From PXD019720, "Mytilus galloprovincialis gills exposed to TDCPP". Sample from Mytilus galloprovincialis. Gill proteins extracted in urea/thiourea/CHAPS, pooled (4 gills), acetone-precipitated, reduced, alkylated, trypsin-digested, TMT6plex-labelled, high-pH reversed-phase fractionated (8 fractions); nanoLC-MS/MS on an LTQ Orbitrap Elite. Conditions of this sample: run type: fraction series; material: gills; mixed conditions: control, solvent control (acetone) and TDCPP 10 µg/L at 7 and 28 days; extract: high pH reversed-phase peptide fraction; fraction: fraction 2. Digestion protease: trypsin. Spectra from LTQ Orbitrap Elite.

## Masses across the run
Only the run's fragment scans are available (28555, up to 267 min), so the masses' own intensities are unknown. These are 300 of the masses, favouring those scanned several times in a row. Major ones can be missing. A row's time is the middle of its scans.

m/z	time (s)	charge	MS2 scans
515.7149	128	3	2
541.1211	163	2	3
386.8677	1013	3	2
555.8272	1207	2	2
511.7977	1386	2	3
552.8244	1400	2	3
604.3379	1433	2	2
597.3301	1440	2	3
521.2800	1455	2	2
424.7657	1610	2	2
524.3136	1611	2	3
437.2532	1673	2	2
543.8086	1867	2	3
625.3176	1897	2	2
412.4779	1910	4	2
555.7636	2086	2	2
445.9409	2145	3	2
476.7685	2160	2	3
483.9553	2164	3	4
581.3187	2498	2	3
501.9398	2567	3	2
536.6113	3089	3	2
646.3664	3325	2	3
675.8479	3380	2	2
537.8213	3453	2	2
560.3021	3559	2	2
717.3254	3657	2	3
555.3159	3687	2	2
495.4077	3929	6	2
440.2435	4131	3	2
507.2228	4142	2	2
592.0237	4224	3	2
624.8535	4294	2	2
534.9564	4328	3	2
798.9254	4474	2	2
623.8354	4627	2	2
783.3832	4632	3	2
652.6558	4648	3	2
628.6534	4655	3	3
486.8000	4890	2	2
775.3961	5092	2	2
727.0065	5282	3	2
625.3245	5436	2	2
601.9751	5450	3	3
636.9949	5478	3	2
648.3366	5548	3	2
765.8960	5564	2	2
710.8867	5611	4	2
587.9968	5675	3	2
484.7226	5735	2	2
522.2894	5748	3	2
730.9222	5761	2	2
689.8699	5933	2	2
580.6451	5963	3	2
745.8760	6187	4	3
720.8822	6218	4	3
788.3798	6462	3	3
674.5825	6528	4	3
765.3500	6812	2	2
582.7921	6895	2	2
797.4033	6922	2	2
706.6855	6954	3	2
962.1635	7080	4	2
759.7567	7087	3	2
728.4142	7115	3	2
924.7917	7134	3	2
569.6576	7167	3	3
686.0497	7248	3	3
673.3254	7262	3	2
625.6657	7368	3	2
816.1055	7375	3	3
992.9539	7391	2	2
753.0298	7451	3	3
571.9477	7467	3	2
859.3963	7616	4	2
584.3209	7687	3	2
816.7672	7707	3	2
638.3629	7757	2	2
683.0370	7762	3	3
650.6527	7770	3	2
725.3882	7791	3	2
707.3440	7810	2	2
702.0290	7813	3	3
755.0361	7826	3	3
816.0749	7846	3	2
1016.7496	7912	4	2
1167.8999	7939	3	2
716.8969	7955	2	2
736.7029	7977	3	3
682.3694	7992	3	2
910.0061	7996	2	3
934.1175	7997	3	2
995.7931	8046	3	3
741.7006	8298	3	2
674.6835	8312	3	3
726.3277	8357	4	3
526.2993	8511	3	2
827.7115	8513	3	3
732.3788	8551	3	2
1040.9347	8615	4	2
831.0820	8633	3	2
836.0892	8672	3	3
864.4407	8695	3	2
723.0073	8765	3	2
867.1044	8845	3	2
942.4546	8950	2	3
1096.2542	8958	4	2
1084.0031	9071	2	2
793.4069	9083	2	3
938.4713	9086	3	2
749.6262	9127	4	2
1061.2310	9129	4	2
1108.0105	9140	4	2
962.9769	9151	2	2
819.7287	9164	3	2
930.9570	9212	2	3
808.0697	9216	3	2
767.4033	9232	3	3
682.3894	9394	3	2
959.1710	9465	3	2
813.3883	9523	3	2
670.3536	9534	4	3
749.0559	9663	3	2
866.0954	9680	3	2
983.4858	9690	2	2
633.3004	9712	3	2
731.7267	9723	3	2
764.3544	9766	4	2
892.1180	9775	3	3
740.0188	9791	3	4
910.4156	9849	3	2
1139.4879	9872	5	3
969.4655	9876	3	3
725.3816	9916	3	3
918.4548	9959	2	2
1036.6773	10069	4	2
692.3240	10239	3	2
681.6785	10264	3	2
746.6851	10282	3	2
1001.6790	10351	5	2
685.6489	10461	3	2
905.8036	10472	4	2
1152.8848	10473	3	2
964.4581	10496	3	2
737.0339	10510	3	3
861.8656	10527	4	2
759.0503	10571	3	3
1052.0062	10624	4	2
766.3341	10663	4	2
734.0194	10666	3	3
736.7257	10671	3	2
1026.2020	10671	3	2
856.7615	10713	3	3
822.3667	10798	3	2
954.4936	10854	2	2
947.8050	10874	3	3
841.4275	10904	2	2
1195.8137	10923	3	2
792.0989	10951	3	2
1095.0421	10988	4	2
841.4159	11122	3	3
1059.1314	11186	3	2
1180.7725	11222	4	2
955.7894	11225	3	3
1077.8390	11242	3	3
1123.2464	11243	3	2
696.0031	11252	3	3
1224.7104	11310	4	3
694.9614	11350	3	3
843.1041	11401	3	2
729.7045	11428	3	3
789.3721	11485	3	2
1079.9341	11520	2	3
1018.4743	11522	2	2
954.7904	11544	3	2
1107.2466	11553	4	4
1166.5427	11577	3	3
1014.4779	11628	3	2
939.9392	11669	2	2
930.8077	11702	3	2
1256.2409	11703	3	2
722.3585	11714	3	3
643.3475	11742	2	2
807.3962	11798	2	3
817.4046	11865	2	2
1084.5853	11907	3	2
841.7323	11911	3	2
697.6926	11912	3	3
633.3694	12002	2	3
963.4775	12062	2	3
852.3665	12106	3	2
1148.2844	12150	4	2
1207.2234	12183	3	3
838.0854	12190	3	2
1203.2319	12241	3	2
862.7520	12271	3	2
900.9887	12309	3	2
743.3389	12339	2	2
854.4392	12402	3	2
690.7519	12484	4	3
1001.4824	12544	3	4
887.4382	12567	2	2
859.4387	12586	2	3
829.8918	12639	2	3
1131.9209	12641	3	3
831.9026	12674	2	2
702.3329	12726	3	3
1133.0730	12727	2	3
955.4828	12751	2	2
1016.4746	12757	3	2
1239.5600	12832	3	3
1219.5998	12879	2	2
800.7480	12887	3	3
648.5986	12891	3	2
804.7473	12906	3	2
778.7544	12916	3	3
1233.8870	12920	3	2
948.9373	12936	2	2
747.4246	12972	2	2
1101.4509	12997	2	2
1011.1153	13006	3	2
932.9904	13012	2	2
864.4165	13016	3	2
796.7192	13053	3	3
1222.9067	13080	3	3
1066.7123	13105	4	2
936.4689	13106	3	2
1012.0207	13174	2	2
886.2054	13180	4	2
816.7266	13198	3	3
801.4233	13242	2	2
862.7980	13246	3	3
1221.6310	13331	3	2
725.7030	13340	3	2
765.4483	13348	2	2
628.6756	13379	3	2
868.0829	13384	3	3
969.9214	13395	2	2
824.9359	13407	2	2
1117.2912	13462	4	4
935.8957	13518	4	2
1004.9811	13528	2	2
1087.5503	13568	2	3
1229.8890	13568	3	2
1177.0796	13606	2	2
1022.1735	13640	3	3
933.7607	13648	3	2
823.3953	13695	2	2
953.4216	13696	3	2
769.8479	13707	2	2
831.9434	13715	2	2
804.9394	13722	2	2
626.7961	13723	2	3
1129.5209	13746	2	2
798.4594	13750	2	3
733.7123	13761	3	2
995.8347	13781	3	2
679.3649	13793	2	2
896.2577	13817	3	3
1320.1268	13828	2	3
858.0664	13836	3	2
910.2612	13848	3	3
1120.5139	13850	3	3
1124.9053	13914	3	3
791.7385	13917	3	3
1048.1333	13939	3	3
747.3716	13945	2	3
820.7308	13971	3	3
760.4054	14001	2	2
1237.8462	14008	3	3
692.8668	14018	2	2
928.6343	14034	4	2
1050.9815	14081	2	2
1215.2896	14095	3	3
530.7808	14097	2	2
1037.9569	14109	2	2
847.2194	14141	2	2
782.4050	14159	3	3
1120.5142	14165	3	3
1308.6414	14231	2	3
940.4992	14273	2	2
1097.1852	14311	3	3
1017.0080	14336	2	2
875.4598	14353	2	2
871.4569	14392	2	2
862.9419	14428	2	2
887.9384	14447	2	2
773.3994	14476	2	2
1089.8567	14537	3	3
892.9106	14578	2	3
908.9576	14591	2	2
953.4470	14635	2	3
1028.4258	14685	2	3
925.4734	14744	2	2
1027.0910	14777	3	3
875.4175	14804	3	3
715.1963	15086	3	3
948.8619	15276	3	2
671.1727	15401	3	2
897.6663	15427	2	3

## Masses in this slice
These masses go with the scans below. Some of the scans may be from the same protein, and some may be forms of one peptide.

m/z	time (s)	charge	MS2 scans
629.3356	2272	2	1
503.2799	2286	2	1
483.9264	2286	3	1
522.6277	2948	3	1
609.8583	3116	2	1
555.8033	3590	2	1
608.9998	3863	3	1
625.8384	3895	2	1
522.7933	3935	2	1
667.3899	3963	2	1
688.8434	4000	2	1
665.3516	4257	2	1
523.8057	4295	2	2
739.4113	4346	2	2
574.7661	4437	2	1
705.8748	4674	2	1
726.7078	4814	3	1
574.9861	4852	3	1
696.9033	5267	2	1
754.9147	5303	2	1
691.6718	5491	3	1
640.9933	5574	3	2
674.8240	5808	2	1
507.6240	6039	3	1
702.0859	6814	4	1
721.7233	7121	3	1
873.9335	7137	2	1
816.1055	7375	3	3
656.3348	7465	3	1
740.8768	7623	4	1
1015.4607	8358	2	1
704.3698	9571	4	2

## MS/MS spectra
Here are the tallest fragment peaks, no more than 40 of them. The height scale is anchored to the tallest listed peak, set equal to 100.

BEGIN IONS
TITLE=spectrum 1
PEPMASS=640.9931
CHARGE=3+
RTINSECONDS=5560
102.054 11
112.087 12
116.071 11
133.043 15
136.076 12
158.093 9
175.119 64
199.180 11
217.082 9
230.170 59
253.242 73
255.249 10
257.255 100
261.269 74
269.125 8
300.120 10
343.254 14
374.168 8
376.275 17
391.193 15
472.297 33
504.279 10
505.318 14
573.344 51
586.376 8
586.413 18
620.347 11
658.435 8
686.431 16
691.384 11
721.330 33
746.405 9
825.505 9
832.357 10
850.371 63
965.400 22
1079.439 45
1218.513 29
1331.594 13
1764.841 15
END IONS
Assignments: 175.119: y1; 391.193: y3; 504.279: y4; 721.330: y6; 850.371: y7; 965.400: y8; 1079.439: y9; 343.254: b1; 472.297: b2; 573.344: b3; 686.431: b4; 158.093: y1-NH3; 374.168: y3-NH3; 832.357: y7-H2O; 1218.513: y10-NH3; 1331.594: y11-NH3; 825.505: b5-NH3; 658.435: a4; 217.082: internal SE; 102.054: Imm-E; 112.087: Imm-R-NH3; 133.043: Imm-C(cam); 230.170: tag ion
Plausible peptides:
#1 (+229.16)-LETIRNDEGC(+57.02)LSER (confidence 0.99)

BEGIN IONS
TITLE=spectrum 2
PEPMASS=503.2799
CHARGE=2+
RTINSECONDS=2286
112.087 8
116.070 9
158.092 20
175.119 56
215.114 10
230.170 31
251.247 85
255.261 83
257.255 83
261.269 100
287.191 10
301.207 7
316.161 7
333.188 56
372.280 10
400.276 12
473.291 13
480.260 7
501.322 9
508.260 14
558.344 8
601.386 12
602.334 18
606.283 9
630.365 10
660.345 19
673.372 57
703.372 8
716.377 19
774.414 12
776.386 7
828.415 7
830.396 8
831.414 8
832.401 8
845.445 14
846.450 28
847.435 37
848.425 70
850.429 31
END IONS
Assignments: 175.119: y1; 333.188: y3; 606.283: y6; 287.191: b1; 400.276: b2; 501.322: b3; 558.344: b4; 673.372: b5; 774.414: b6; 158.092: y1-NH3; 215.114: y2-NH3; 316.161: y3-NH3; 372.280: a2; 112.087: Imm-R-NH3; 230.170: tag ion
Plausible peptides:
#1 (+229.16)-GITGDTGR (confidence 0.99)

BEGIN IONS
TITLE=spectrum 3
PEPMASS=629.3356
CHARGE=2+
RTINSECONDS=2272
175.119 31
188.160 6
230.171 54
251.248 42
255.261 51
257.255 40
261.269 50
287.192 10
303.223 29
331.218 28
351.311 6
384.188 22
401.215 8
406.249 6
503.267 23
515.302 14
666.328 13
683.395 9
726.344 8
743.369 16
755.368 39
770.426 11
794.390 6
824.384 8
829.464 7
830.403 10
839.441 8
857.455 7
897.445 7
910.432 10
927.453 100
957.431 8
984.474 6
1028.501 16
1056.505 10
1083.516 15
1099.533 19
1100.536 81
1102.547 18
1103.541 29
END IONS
Assignments: 175.119: y1; 401.215: y3; 743.369: y7; 830.403: y8; 927.453: y9; 331.218: b1; 515.302: b3; 683.395: b5; 770.426: b6; 857.455: b7; 384.188: y3-NH3; 726.344: y7-NH3; 910.432: y9-NH3; 839.441: b7-H2O; 303.223: a1; 829.464: a7; 230.171: tag ion
Plausible peptides:
#1 (+229.16)-TPSPASSPER (confidence 0.99)

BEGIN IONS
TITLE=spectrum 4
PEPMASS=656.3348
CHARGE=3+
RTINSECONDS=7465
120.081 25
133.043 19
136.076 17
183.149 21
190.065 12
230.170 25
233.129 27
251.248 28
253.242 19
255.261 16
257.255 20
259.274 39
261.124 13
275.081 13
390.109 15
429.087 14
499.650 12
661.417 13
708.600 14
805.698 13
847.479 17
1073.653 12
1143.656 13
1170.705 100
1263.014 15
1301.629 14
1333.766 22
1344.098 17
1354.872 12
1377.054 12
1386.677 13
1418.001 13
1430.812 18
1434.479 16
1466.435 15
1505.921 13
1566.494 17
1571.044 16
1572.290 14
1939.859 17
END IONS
Assignments: 661.417: y3; 847.479: y5; 1073.653: y7; 1170.705: y8; 1333.766: y9; 1430.812: y10; 275.081: b3; 390.109: b4; 133.043: a1; 190.065: a2; 120.081: Imm-F; 136.076: Imm-Y; 230.170: tag ion
Plausible peptides:
#1 C(+57.02)GGDFPYPIIADK(+229.16)ER (confidence 0.99)

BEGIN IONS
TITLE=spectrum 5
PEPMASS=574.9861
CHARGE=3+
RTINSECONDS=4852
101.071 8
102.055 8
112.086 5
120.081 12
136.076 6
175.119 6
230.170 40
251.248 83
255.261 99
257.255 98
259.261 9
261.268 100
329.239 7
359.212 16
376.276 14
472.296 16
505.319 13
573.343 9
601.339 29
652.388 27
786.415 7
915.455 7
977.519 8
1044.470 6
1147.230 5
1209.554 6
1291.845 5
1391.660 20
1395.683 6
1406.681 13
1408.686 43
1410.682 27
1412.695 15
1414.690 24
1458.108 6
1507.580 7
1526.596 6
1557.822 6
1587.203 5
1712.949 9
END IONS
Assignments: 376.276: y1; 505.319: y2; 652.388: y3; 359.212: b1; 472.296: b2; 601.339: b3; 786.415: b5; 915.455: b6; 977.519: y6-NH3; 573.343: a3; 101.071: Imm-Q; 102.055: Imm-E; 112.086: Imm-R-NH3; 120.081: Imm-F; 230.170: tag ion
Plausible peptides:
#1 (+229.16)-ELEQGERFEK(+229.16) (confidence 0.99)

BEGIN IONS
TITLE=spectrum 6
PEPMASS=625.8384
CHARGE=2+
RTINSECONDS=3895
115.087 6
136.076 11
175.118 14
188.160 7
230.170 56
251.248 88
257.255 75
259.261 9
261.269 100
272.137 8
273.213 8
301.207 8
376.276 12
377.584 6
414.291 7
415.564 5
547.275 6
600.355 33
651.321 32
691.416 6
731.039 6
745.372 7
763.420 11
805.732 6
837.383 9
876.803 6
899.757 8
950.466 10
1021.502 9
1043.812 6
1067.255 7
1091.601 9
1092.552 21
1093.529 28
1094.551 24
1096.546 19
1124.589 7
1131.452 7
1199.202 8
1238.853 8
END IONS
Assignments: 175.118: y1; 651.321: y5; 837.383: y7; 950.466: y8; 301.207: b1; 414.291: b2; 600.355: b4; 763.420: b5; 272.137: y2-NH3; 273.213: a1; 136.076: Imm-Y; 230.170: tag ion
Plausible peptides:
#1 (+229.16)-AIADYQANR (confidence 0.98)

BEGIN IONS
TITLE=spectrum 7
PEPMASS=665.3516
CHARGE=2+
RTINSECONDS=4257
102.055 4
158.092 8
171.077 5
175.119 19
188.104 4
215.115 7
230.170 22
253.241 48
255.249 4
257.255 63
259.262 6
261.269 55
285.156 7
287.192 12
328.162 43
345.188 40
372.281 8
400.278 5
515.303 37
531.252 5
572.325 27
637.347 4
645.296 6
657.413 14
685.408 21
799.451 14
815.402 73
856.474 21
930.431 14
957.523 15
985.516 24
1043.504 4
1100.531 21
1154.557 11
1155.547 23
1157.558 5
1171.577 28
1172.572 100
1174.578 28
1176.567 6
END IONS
Assignments: 175.119: y1; 345.188: y3; 531.252: y5; 645.296: y6; 815.402: y8; 930.431: y9; 1043.504: y10; 287.192: b1; 400.278: b2; 515.303: b3; 572.325: b4; 685.408: b5; 799.451: b6; 856.474: b7; 985.516: b8; 158.092: y1-NH3; 215.115: y2-NH3; 328.162: y3-NH3; 372.281: a2; 657.413: a5; 957.523: a8; 171.077: internal P(+15.99)G; 285.156: internal GIN; 102.055: Imm-E; 230.170: tag ion
Plausible peptides:
#1 (+229.16)-GLDGINGEP(+15.99)GR (confidence 0.75)

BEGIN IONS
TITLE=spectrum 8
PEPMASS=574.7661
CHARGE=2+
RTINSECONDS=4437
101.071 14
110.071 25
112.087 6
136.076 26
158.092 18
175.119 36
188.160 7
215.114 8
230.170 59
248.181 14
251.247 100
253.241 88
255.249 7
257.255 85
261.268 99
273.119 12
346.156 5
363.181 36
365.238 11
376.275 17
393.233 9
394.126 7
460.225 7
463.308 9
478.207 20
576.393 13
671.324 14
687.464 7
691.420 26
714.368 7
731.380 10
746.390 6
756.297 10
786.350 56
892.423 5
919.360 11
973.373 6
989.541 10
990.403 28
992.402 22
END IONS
Assignments: 175.119: y1; 363.181: y3; 478.207: y4; 756.297: y6; 393.233: b1; 671.324: b3; 786.350: b4; 158.092: y1-NH3; 215.114: y2-NH3; 346.156: y3-NH3; 365.238: a1; 394.126: internal YDD; 112.087: Imm-R-NH3; 136.076: Imm-Y; 230.170: tag ion
Plausible peptides:
#1 (+229.16)-YYDDMGR (confidence 0.95)

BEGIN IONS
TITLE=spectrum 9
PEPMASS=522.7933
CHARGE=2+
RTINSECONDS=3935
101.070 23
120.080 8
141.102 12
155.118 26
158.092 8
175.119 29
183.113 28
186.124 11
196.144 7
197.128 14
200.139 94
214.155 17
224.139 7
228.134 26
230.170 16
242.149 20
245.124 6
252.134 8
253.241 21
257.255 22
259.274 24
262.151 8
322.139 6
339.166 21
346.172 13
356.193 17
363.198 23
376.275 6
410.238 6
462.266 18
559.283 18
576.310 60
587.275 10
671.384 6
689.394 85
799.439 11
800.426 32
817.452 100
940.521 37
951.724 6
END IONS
Assignments: 175.119: y1; 262.151: y2; 363.198: y3; 462.266: y4; 576.310: y5; 689.394: y6; 817.452: y7; 228.134: b2; 356.193: b3; 158.092: y1-NH3; 245.124: y2-NH3; 346.172: y3-NH3; 559.283: y5-NH3; 671.384: y6-H2O; 799.439: y7-H2O; 800.426: y7-NH3; 339.166: b3-NH3; 200.139: a2; 214.155: internal LQ-CO; 242.149: internal LQ; 101.070: Imm-Q
Plausible peptides:
#1 NLQLNVTSR (confidence 0.99)

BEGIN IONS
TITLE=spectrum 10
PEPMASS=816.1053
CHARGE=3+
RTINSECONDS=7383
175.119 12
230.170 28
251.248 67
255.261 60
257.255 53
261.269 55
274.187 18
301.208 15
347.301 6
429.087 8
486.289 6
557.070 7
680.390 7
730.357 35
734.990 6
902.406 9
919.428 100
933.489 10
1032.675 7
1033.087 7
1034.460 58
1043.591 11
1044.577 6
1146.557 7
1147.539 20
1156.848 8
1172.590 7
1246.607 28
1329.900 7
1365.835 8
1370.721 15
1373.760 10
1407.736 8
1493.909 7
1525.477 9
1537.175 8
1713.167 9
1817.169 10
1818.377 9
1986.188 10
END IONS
Assignments: 175.119: y1; 274.187: y2; 919.428: y7; 1034.460: y8; 1147.539: y9; 1246.607: y10; 301.208: b1; 486.289: b3; 730.357: b5; 902.406: y7-NH3; 230.170: tag ion
Plausible peptides:
#1 (+229.16)-AANEDK(+229.16)IVIN(+0.98)NC(+57.02)ELEVR (confidence 0.99)

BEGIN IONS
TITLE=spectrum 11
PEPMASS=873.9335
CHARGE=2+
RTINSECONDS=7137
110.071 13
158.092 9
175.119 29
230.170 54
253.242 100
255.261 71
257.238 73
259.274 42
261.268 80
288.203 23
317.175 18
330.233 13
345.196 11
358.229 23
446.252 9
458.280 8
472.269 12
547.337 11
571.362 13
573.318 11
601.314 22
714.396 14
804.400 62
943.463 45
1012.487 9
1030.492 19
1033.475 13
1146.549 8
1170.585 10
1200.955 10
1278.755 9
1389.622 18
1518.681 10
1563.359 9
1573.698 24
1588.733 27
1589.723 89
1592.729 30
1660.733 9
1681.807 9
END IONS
Assignments: 175.119: y1; 288.203: y2; 804.400: y6; 1033.475: y8; 1146.549: y9; 1389.622: y11; 358.229: b1; 472.269: b2; 601.314: b3; 714.396: b4; 943.463: b6; 1030.492: b7; 158.092: y1-NH3; 1012.487: b7-H2O; 330.233: a1; 573.318: a3; 230.170: tag ion
Plausible peptides:
#1 (+229.16)-QNELNDSWNELR (confidence 0.99)

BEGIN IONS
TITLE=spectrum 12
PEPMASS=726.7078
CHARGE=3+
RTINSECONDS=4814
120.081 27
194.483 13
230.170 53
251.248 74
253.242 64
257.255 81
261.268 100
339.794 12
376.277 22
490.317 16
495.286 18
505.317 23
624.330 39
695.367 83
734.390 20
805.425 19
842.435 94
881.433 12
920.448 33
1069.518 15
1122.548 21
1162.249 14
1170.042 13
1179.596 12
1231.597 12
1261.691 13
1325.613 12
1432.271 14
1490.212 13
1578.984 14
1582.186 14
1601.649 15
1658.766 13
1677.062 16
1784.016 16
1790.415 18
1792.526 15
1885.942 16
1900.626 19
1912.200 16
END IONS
Assignments: 376.277: y1; 505.317: y2; 734.390: y4; 805.425: y5; 920.448: y6; 1122.548: y8; 495.286: b2; 624.330: b3; 695.367: b4; 842.435: b5; 120.081: Imm-F; 230.170: tag ion
Plausible peptides:
#1 (+229.16)-QHEAFITTTDANDEK(+229.16) (confidence 0.99)

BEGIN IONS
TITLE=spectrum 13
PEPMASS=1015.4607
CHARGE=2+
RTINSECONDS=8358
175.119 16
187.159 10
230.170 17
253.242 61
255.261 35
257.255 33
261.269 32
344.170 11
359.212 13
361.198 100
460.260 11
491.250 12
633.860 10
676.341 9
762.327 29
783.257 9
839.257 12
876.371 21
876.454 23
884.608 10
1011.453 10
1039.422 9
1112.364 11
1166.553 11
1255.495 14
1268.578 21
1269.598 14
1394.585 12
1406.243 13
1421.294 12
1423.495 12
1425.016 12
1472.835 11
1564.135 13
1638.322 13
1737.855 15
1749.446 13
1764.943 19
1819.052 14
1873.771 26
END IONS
Assignments: 175.119: y1; 361.198: y2; 676.341: y5; 876.454: y7; 1268.578: y10; 359.212: b1; 762.327: b4; 876.371: b5; 1039.422: b6; 1255.495: b8; 344.170: y2-NH3; 491.250: a2; 230.170: tag ion
Plausible peptides:
#1 (+229.16)-EC(+57.02)QDNYDTVISDWR (confidence 0.99)

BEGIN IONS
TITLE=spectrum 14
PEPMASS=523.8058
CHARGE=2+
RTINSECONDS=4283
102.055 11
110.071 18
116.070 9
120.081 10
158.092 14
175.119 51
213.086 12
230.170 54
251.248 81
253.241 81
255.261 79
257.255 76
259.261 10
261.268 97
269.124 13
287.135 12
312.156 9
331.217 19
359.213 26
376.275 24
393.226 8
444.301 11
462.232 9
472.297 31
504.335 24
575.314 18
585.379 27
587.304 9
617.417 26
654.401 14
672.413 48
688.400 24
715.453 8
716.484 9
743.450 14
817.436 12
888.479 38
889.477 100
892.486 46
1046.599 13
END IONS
Assignments: 175.119: y1; 462.232: y4; 575.314: y5; 688.400: y6; 359.213: b1; 472.297: b2; 585.379: b3; 672.413: b4; 743.450: b5; 158.092: y1-NH3; 287.135: y2-NH3; 654.401: b4-H2O; 331.217: a1; 444.301: a2; 715.453: a5; 1046.599: p; 102.055: Imm-E; 230.170: tag ion
Plausible peptides:
#1 (+229.16)-EILSAER (confidence 0.99)

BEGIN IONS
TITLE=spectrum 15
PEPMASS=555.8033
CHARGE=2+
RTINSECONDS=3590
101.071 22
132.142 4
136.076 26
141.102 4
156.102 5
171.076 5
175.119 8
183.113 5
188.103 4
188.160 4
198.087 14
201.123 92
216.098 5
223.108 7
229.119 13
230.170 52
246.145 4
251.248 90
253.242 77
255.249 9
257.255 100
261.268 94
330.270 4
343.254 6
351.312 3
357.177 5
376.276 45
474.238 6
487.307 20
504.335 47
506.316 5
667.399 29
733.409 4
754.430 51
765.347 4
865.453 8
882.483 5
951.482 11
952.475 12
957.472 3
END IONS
Assignments: 376.276: y1; 504.335: y2; 667.399: y3; 754.430: y4; 882.483: y5; 229.119: b2; 357.177: b3; 487.307: y2-NH3; 201.123: a2; 101.071: Imm-Q; 136.076: Imm-Y; 230.170: tag ion
Plausible peptides:
#1 DIQSYQK(+229.16) (confidence 0.99)

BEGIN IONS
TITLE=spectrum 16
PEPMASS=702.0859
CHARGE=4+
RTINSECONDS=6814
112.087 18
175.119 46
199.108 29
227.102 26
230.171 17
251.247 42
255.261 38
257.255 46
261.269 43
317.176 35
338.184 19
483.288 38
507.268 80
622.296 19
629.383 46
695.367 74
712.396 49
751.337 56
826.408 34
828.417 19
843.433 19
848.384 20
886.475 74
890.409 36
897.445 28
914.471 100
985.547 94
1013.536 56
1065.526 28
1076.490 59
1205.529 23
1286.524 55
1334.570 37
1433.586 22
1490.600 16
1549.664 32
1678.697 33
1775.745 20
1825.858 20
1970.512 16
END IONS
Assignments: 175.119: y1; 507.268: y4; 622.296: y5; 751.337: y6; 712.396: b4; 843.433: b5; 914.471: b6; 1013.536: b7; 890.409: y7-NH3; 1076.490: y8-NH3; 1205.529: y9-NH3; 1334.570: y10-NH3; 1549.664: y12-NH3; 1678.697: y13-NH3; 1775.745: y14-NH3; 483.288: b2-NH3; 695.367: b4-NH3; 826.408: b5-NH3; 897.445: b6-NH3; 886.475: a6; 985.547: a7; 199.108: internal PE-CO; 227.102: internal PE; 112.087: Imm-R-NH3; 230.171: tag ion
Plausible peptides:
#1 (+229.16)-RNPDMAVPENTEEWREDFNAR (confidence 0.90)

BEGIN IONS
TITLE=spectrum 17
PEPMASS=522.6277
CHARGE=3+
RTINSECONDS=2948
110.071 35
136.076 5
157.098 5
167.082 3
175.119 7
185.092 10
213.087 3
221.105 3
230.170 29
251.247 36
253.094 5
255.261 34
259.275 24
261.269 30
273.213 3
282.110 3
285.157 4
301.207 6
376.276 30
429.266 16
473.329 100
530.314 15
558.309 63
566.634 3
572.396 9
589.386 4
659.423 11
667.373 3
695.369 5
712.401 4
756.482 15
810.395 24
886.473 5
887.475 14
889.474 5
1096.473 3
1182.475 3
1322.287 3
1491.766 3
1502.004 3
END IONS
Assignments: 376.276: y1; 473.329: y2; 572.396: y3; 659.423: y4; 756.482: y5; 301.207: b1; 429.266: b2; 558.309: b3; 695.369: b4; 810.395: b5; 273.213: a1; 530.314: a3; 667.373: a4; 157.098: internal PS-CO; 167.082: internal PS-H2O; 185.092: internal PS; 213.087: internal DP; 253.094: internal HD; 110.071: Imm-H; 230.170: tag ion
Plausible peptides:
#1 (+229.16)-AQEHDPSVPK(+229.16) (confidence 0.99)

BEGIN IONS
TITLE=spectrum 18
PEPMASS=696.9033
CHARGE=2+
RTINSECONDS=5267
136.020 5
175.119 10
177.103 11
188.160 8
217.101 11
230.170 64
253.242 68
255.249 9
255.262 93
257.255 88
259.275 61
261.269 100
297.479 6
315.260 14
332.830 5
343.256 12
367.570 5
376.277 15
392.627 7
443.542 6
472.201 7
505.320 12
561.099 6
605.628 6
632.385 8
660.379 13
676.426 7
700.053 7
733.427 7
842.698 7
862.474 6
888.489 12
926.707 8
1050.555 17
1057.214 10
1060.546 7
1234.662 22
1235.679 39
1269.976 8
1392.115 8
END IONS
Assignments: 376.277: y1; 505.320: y2; 733.427: y4; 862.474: y5; 1050.555: y7; 343.256: b1; 660.379: b4; 888.489: b6; 315.260: a1; 632.385: a4; 230.170: tag ion
Plausible peptides:
#1 (+229.16)-ISTEVEEK(+229.16) (confidence 0.75)

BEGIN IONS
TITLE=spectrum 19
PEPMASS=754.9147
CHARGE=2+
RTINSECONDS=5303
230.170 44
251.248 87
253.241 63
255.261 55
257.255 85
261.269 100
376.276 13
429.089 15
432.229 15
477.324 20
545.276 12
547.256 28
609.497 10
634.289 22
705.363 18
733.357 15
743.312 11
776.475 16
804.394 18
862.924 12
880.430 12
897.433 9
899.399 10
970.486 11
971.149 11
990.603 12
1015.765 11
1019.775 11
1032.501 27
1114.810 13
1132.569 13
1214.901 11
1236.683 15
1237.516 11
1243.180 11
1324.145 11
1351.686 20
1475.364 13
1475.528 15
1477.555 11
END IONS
Assignments: 376.276: y1; 477.324: y2; 776.475: y5; 432.229: b2; 547.256: b3; 634.289: b4; 733.357: b5; 804.394: b6; 1032.501: b8; 705.363: a5; 230.170: tag ion
Plausible peptides:
#1 (+229.16)-SDDSVALDTK(+229.16) (confidence 0.99)

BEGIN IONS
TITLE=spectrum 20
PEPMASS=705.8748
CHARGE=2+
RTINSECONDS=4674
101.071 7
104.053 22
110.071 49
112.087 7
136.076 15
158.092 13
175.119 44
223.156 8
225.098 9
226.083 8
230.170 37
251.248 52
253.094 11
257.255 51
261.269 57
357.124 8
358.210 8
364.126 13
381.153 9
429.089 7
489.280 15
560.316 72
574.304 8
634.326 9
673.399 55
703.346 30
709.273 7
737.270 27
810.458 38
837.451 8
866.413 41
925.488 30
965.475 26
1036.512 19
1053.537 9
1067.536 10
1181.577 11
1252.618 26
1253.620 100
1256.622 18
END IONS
Assignments: 175.119: y1; 837.451: y7; 1067.536: y9; 574.304: b3; 703.346: b4; 866.413: b5; 965.475: b6; 1036.512: b7; 158.092: y1-NH3; 358.210: y3-NH3; 112.087: Imm-R-NH3; 136.076: Imm-Y; 230.170: tag ion
Plausible peptides:
#1 (+229.16)-NTEEYVATVR (confidence 0.99)

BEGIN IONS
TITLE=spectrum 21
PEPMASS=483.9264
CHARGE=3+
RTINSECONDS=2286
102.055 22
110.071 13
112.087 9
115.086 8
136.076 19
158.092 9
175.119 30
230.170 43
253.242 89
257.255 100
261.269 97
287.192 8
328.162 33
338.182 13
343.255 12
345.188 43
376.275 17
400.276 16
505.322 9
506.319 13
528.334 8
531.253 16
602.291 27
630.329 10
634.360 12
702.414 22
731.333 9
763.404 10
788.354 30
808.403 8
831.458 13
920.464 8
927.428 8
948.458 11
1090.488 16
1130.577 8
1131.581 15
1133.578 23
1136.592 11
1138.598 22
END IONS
Assignments: 175.119: y1; 345.188: y3; 531.253: y5; 602.291: y6; 731.333: y7; 788.354: y8; 343.255: b1; 506.319: b2; 158.092: y1-NH3; 328.162: y3-NH3; 927.428: y9-NH3; 1090.488: y10-NH3; 702.414: b4-NH3; 831.458: b5-NH3; 102.055: Imm-E; 112.087: Imm-R-NH3; 136.076: Imm-Y; 230.170: tag ion
Plausible peptides:
#1 (+229.16)-IYRGEAGEP(+15.99)GR (confidence 0.75)

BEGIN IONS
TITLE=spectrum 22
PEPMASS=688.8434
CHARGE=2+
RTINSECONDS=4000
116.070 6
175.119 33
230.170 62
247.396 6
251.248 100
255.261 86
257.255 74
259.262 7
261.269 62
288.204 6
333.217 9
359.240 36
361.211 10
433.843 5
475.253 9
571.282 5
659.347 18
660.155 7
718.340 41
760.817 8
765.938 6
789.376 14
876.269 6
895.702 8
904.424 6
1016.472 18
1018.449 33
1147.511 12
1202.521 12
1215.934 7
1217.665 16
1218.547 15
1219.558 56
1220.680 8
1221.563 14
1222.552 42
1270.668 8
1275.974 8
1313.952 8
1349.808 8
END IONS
Assignments: 175.119: y1; 288.204: y2; 359.240: y3; 659.347: y6; 1016.472: y9; 361.211: b1; 475.253: b2; 718.340: b4; 789.376: b5; 1018.449: b7; 571.282: y5-NH3; 333.217: a1; 230.170: tag ion
Plausible peptides:
#1 (+229.16)-MNQDANDALR (confidence 0.99)

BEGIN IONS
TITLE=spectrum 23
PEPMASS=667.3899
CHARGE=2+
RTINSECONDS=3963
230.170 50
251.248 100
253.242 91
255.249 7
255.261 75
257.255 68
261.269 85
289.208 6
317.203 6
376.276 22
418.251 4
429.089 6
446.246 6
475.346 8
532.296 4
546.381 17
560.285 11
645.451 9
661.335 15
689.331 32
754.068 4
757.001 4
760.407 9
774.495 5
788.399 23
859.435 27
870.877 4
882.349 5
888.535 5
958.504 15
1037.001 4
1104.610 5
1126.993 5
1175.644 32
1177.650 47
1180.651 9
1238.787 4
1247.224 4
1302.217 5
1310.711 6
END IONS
Assignments: 376.276: y1; 475.346: y2; 546.381: y3; 645.451: y4; 774.495: y5; 888.535: y6; 317.203: b1; 446.246: b2; 560.285: b3; 689.331: b4; 788.399: b5; 859.435: b6; 958.504: b7; 289.208: a1; 418.251: a2; 532.296: a3; 661.335: a4; 760.407: a5; 230.170: tag ion
Plausible peptides:
#1 (+229.16)-SENEVAVK(+229.16) (confidence 0.98)

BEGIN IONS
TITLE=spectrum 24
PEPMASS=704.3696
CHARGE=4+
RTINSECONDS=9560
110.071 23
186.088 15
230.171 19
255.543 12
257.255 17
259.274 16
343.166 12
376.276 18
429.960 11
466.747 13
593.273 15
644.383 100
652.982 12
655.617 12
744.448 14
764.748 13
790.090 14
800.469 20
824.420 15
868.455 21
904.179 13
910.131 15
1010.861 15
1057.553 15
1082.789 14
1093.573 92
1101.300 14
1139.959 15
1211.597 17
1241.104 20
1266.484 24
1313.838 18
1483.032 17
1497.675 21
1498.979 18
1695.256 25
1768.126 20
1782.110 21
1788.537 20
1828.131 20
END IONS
Assignments: 376.276: y1; 868.455: y5; 1093.573: y7; 644.383: b4; 800.469: b6; 1057.553: b8; 1211.597: b20-NH3²⁺; 110.071: Imm-H; 230.171: tag ion
Plausible peptides:
#1 (+229.16)-TVVDVGQELIDEGHPQSEEFK(+229.16) (confidence 0.90)

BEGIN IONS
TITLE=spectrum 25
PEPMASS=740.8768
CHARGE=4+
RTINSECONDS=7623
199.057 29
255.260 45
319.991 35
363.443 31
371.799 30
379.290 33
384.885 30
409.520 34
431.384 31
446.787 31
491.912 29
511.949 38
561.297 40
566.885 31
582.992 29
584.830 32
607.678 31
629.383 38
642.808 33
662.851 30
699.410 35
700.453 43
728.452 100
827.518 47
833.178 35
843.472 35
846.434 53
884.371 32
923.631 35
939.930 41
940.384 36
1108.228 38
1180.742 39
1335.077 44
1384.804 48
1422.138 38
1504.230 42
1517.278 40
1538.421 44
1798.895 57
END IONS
Assignments: 561.297: y5; 846.434: y8; 629.383: b4; 728.452: b5; 827.518: b6; 700.453: a5
Plausible peptides:
#1 VDK(+229.16)GVVPLAGTDNEC(+57.02)TTQGLDGLSER (confidence 0.60)

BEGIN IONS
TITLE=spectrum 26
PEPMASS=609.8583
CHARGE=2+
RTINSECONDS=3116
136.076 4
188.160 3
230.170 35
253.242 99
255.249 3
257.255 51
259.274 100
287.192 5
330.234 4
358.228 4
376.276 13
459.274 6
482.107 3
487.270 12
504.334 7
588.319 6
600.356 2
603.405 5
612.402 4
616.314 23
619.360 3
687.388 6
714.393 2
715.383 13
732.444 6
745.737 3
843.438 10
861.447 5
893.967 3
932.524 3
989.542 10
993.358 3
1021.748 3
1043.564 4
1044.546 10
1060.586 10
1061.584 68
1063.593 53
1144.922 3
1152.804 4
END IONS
Assignments: 376.276: y1; 504.334: y2; 603.405: y3; 732.444: y4; 932.524: y6; 287.192: b1; 358.228: b2; 487.270: b3; 616.314: b4; 715.383: b5; 843.438: b6; 330.234: a2; 459.274: a3; 588.319: a4; 687.388: a5; 230.170: tag ion
Plausible peptides:
#1 (+229.16)-GAEEVQK(+229.16) (confidence 0.99)

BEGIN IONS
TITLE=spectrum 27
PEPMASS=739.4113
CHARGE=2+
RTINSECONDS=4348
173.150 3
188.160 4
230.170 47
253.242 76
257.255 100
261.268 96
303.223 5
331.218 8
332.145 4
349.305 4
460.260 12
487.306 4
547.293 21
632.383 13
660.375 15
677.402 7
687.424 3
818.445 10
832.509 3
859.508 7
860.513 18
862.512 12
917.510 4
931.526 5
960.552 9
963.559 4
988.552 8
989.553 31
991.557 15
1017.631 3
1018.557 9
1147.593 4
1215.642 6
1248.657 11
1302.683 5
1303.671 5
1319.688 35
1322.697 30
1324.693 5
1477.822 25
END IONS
Assignments: 332.145: y3; 818.445: y5; 931.526: y6; 1018.557: y7; 1147.593: y8; 331.218: b1; 460.260: b2; 547.293: b3; 660.375: b4; 1017.631: b5; 303.223: a1; 632.383: a4; 1477.822: p; 230.170: tag ion
Plausible peptides:
#1 (+229.16)-TESIK(+229.16)EPES (confidence 0.90)

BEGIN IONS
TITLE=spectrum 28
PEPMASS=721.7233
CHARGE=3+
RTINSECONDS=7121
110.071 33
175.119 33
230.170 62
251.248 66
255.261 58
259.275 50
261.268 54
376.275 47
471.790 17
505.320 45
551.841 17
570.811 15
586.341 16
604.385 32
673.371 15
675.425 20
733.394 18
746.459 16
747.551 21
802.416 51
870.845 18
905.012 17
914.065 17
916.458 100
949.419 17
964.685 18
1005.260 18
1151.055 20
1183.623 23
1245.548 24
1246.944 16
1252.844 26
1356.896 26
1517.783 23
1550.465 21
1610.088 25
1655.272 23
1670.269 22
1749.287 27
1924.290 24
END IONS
Assignments: 376.275: y1; 505.320: y2; 604.385: y3; 675.425: y4; 746.459: y5; 586.341: b3; 673.371: b4; 802.416: b5; 916.458: b6; 230.170: tag ion
Plausible peptides:
#1 (+229.16)-EQVSENITESAAAVEK(+229.16) (confidence 0.99)

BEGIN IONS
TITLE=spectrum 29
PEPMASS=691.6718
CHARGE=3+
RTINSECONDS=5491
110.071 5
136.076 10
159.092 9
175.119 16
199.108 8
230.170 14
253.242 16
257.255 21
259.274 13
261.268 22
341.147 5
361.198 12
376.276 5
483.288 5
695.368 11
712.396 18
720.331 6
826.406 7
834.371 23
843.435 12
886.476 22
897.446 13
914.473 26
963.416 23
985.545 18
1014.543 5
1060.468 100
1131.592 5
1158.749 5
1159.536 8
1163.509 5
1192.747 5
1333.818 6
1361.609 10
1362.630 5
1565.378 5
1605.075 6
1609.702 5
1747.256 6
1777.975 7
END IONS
Relative to scan 16, this peptide measures about 732.32 Da lighter. Recurring here: that scan's b4, b5, b6 and y1.
Assignments: 175.119: y1; 361.198: y2; 720.331: y5; 834.371: y6; 963.416: y7; 1060.468: y8; 1159.536: y9; 1361.609: y11; 712.396: b4; 843.435: b5; 914.473: b6; 483.288: b2-NH3; 695.368: b4-NH3; 826.406: b5-NH3; 897.446: b6-NH3; 886.476: a6; 341.147: internal PEN; 159.092: Imm-W; 230.170: tag ion
Plausible peptides:
#1 (+229.16)-RNPDMAVPENTEEWR (confidence 0.99)

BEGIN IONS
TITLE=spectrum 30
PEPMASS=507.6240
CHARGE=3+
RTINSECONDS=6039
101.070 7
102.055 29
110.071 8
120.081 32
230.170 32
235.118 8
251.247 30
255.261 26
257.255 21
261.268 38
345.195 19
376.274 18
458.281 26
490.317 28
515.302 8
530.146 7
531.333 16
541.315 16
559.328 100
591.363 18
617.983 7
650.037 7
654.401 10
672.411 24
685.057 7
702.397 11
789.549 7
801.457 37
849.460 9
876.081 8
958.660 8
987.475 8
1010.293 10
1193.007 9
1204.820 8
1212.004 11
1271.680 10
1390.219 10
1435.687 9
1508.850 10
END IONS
Assignments: 376.274: y1; 490.317: y2; 591.363: y3; 849.460: y5; 345.195: b1; 458.281: b2; 559.328: b3; 672.411: b4; 801.457: b5; 702.397: y4-H2O; 541.315: b3-H2O; 654.401: b4-H2O; 531.333: a3; 102.055: Imm-E; 230.170: tag ion
Plausible peptides:
#1 (+229.16)-DLTIEETNK(+229.16) (confidence 0.99)

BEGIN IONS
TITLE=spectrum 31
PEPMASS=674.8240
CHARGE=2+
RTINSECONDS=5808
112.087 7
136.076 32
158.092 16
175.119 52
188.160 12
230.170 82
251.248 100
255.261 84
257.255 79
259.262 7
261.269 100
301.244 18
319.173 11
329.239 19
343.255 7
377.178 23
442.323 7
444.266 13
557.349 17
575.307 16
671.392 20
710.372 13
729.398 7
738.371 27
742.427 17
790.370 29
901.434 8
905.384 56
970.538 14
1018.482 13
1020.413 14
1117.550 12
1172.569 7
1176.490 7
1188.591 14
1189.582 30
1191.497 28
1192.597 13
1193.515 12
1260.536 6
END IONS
Assignments: 175.119: y1; 319.173: y3; 905.384: y7; 1020.413: y8; 329.239: b1; 444.266: b2; 575.307: b3; 738.371: b4; 901.434: b5; 158.092: y1-NH3; 301.244: a1; 710.372: a4; 112.087: Imm-R-NH3; 136.076: Imm-Y; 230.170: tag ion
Plausible peptides:
#1 (+229.16)-VDMYYEGSR (confidence 0.99)

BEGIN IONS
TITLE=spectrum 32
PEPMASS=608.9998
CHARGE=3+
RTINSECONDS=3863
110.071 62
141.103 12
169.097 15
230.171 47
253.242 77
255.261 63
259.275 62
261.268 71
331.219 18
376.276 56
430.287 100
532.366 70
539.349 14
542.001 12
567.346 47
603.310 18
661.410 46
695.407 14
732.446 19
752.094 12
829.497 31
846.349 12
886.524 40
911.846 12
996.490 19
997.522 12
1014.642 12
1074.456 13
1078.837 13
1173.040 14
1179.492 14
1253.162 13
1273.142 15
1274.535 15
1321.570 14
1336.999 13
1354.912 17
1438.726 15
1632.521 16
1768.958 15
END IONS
Assignments: 376.276: y1; 532.366: y3; 661.410: y4; 732.446: y5; 829.497: y6; 886.524: y7; 331.219: b1; 430.287: b2; 567.346: b3; 695.407: b5; 996.490: b8; 539.349: a3; 141.103: internal PA-CO; 169.097: internal PA; 110.071: Imm-H; 230.171: tag ion
Plausible peptides:
#1 (+229.16)-TVHAGEN(+0.98)GPAEGVK(+229.16) (confidence 0.90)

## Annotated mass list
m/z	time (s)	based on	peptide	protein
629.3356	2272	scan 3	(+229.16)-TPSPASSPER	Antigen KI-67 (A0A8B6CXX8)
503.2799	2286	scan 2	(+229.16)-GITGDTGR	Collagen, type IV, alpha (A0A8B6CMT7)
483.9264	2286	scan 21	(+229.16)-IYRGEAGEP(+15.99)GR (uncertain)	Collagen, type IV, alpha (A0A8B6CMT7), if the peptide is right
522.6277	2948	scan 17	(+229.16)-AQEHDPSVPK(+229.16)	Uncharacterized protein (A0A8B6FGP2)
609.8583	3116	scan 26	(+229.16)-GAEEVQK(+229.16)	Tryptophan--tRNA ligase, cytoplasmic (A0A8B6CDT5)
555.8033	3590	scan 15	DIQSYQK(+229.16)	Peroxiredoxin 6, 1-Cys peroxiredoxin (A0A8B6FA66)
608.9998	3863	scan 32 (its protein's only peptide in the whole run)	(+229.16)-TVHAGEN(+0.98)GPAEGVK(+229.16)	Adenosine deaminase (A0A8B6FHJ8) (rests on one peptide)
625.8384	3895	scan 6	(+229.16)-AIADYQANR	Phosphoinositide phospholipase C (A0A8B6EKP0)
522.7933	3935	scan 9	NLQLNVTSR	Spectrin beta chain (A0A8B6DFY0)
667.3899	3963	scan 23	(+229.16)-SENEVAVK(+229.16)	Dynein heavy chain, axonemal (A0A8B6GK18)
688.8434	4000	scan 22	(+229.16)-MNQDANDALR	Uncharacterized protein (A0A8B6FGP2)
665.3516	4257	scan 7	(+229.16)-GLDGINGEP(+15.99)GR (uncertain)	Collagen, type IV, alpha (A0A8B6CMT7), if the peptide is right
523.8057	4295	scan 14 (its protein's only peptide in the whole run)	(+229.16)-EILSAER	Uncharacterized protein (A0A8B6E769) (rests on one peptide)
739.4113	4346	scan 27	(+229.16)-TESIK(+229.16)EPES	Uncharacterized protein (A0A8B6BGA0)
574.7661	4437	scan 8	(+229.16)-YYDDMGR	adenylate kinase (A0A8B6BEU5)
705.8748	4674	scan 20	(+229.16)-NTEEYVATVR	Glutathione S-transferase alpha (J7IAK1)
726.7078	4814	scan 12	(+229.16)-QHEAFITTTDANDEK(+229.16)	Spectrin beta chain (A0A8B6DFY0)
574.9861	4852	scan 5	(+229.16)-ELEQGERFEK(+229.16)	adenylate kinase (A0A8B6BEU5)
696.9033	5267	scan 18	(+229.16)-ISTEVEEK(+229.16) (uncertain)	Antigen KI-67 (A0A8B6CXX8), if the peptide is right
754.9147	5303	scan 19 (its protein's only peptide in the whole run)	(+229.16)-SDDSVALDTK(+229.16)	Protein kinase C and casein kinase substrate in neurons protein (A0A8B6CA66) (rests on one peptide)
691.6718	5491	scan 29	(+229.16)-RNPDMAVPENTEEWR	Lupus La protein (A0A8B6G660)
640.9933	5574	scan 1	(+229.16)-LETIRNDEGC(+57.02)LSER	Fibrillin 1 (A0A8B6GUZ8)
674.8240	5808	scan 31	(+229.16)-VDMYYEGSR	Glutathione S-transferase alpha (J7IAK1)
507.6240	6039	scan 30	(+229.16)-DLTIEETNK(+229.16)	Tryptophan--tRNA ligase, cytoplasmic (A0A8B6CDT5)
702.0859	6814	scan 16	(+229.16)-RNPDMAVPENTEEWREDFNAR	Lupus La protein (A0A8B6G660)
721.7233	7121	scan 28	(+229.16)-EQVSENITESAAAVEK(+229.16)	Uncharacterized protein (A0A8B6BGA0)
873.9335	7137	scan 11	(+229.16)-QNELNDSWNELR	Spectrin beta chain (A0A8B6DFY0)
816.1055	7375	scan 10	(+229.16)-AANEDK(+229.16)IVIN(+0.98)NC(+57.02)ELEVR	Lupus La protein (A0A8B6G660)
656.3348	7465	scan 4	C(+57.02)GGDFPYPIIADK(+229.16)ER	Peroxiredoxin 6, 1-Cys peroxiredoxin (A0A8B6FA66)
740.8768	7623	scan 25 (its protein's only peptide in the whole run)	VDK(+229.16)GVVPLAGTDNEC(+57.02)TTQGLDGLSER (uncertain)	Fructose-bisphosphate aldolase (A0A8B6BVI8), if the peptide is right (rests on one peptide)
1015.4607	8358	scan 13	(+229.16)-EC(+57.02)QDNYDTVISDWR	Fibrillin 1 (A0A8B6GUZ8)
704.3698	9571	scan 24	(+229.16)-TVVDVGQELIDEGHPQSEEFK(+229.16)	Spectrin beta chain (A0A8B6DFY0)

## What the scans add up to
- Scans 1 and 13: 2 peptides of Fibrillin 1 (MGAL_10B036187, A0A8B6GUZ8). These scans cover residues 763-776 and 1300-1313 of its 1369 residues.
- Scans 4 and 15: 2 peptides of Peroxiredoxin 6, 1-Cys peroxiredoxin (MGAL_10B004040, A0A8B6FA66). These scans cover residues 91-112 of its 227 residues.
- Scans 5 and 8: 2 peptides of adenylate kinase (MGAL_10B065799, A0A8B6BEU5). These scans cover residues 345-351 and 985-994 of its 1080 residues.
- Scans 9, 11, 12 and 24: 4 peptides of Spectrin beta chain (MGAL_10B079156, A0A8B6DFY0). These scans cover residues 929-940, 1209-1223, 1543-1563 and 1894-1902 of its 2419 residues.
- Scans 10, 16 and 29: 3 peptides of Lupus La protein (MGAL_10B084019, A0A8B6G660). These scans cover residues 132-152 and 331-347 of its 416 residues.
- Scans 17 and 22: 2 peptides of Uncharacterized protein (MGAL_10B020840, A0A8B6FGP2). These scans cover residues 9-18 and 485-494 of its 820 residues.
- Scans 20 and 31: 2 peptides of Glutathione S-transferase alpha (J7IAK1). These scans cover residues 90-98 and 203-212 of its 216 residues.
- Scans 26 and 30: 2 peptides of Tryptophan--tRNA ligase, cytoplasmic (MGAL_10B021588, A0A8B6CDT5). These scans cover residues 10-16 and 146-154 of its 411 residues.
- Scans 27 and 28: 2 peptides of Uncharacterized protein (MGAL_10B092381A, A0A8B6BGA0). These scans cover residues 410-425 and 840-848 of its 848 residues.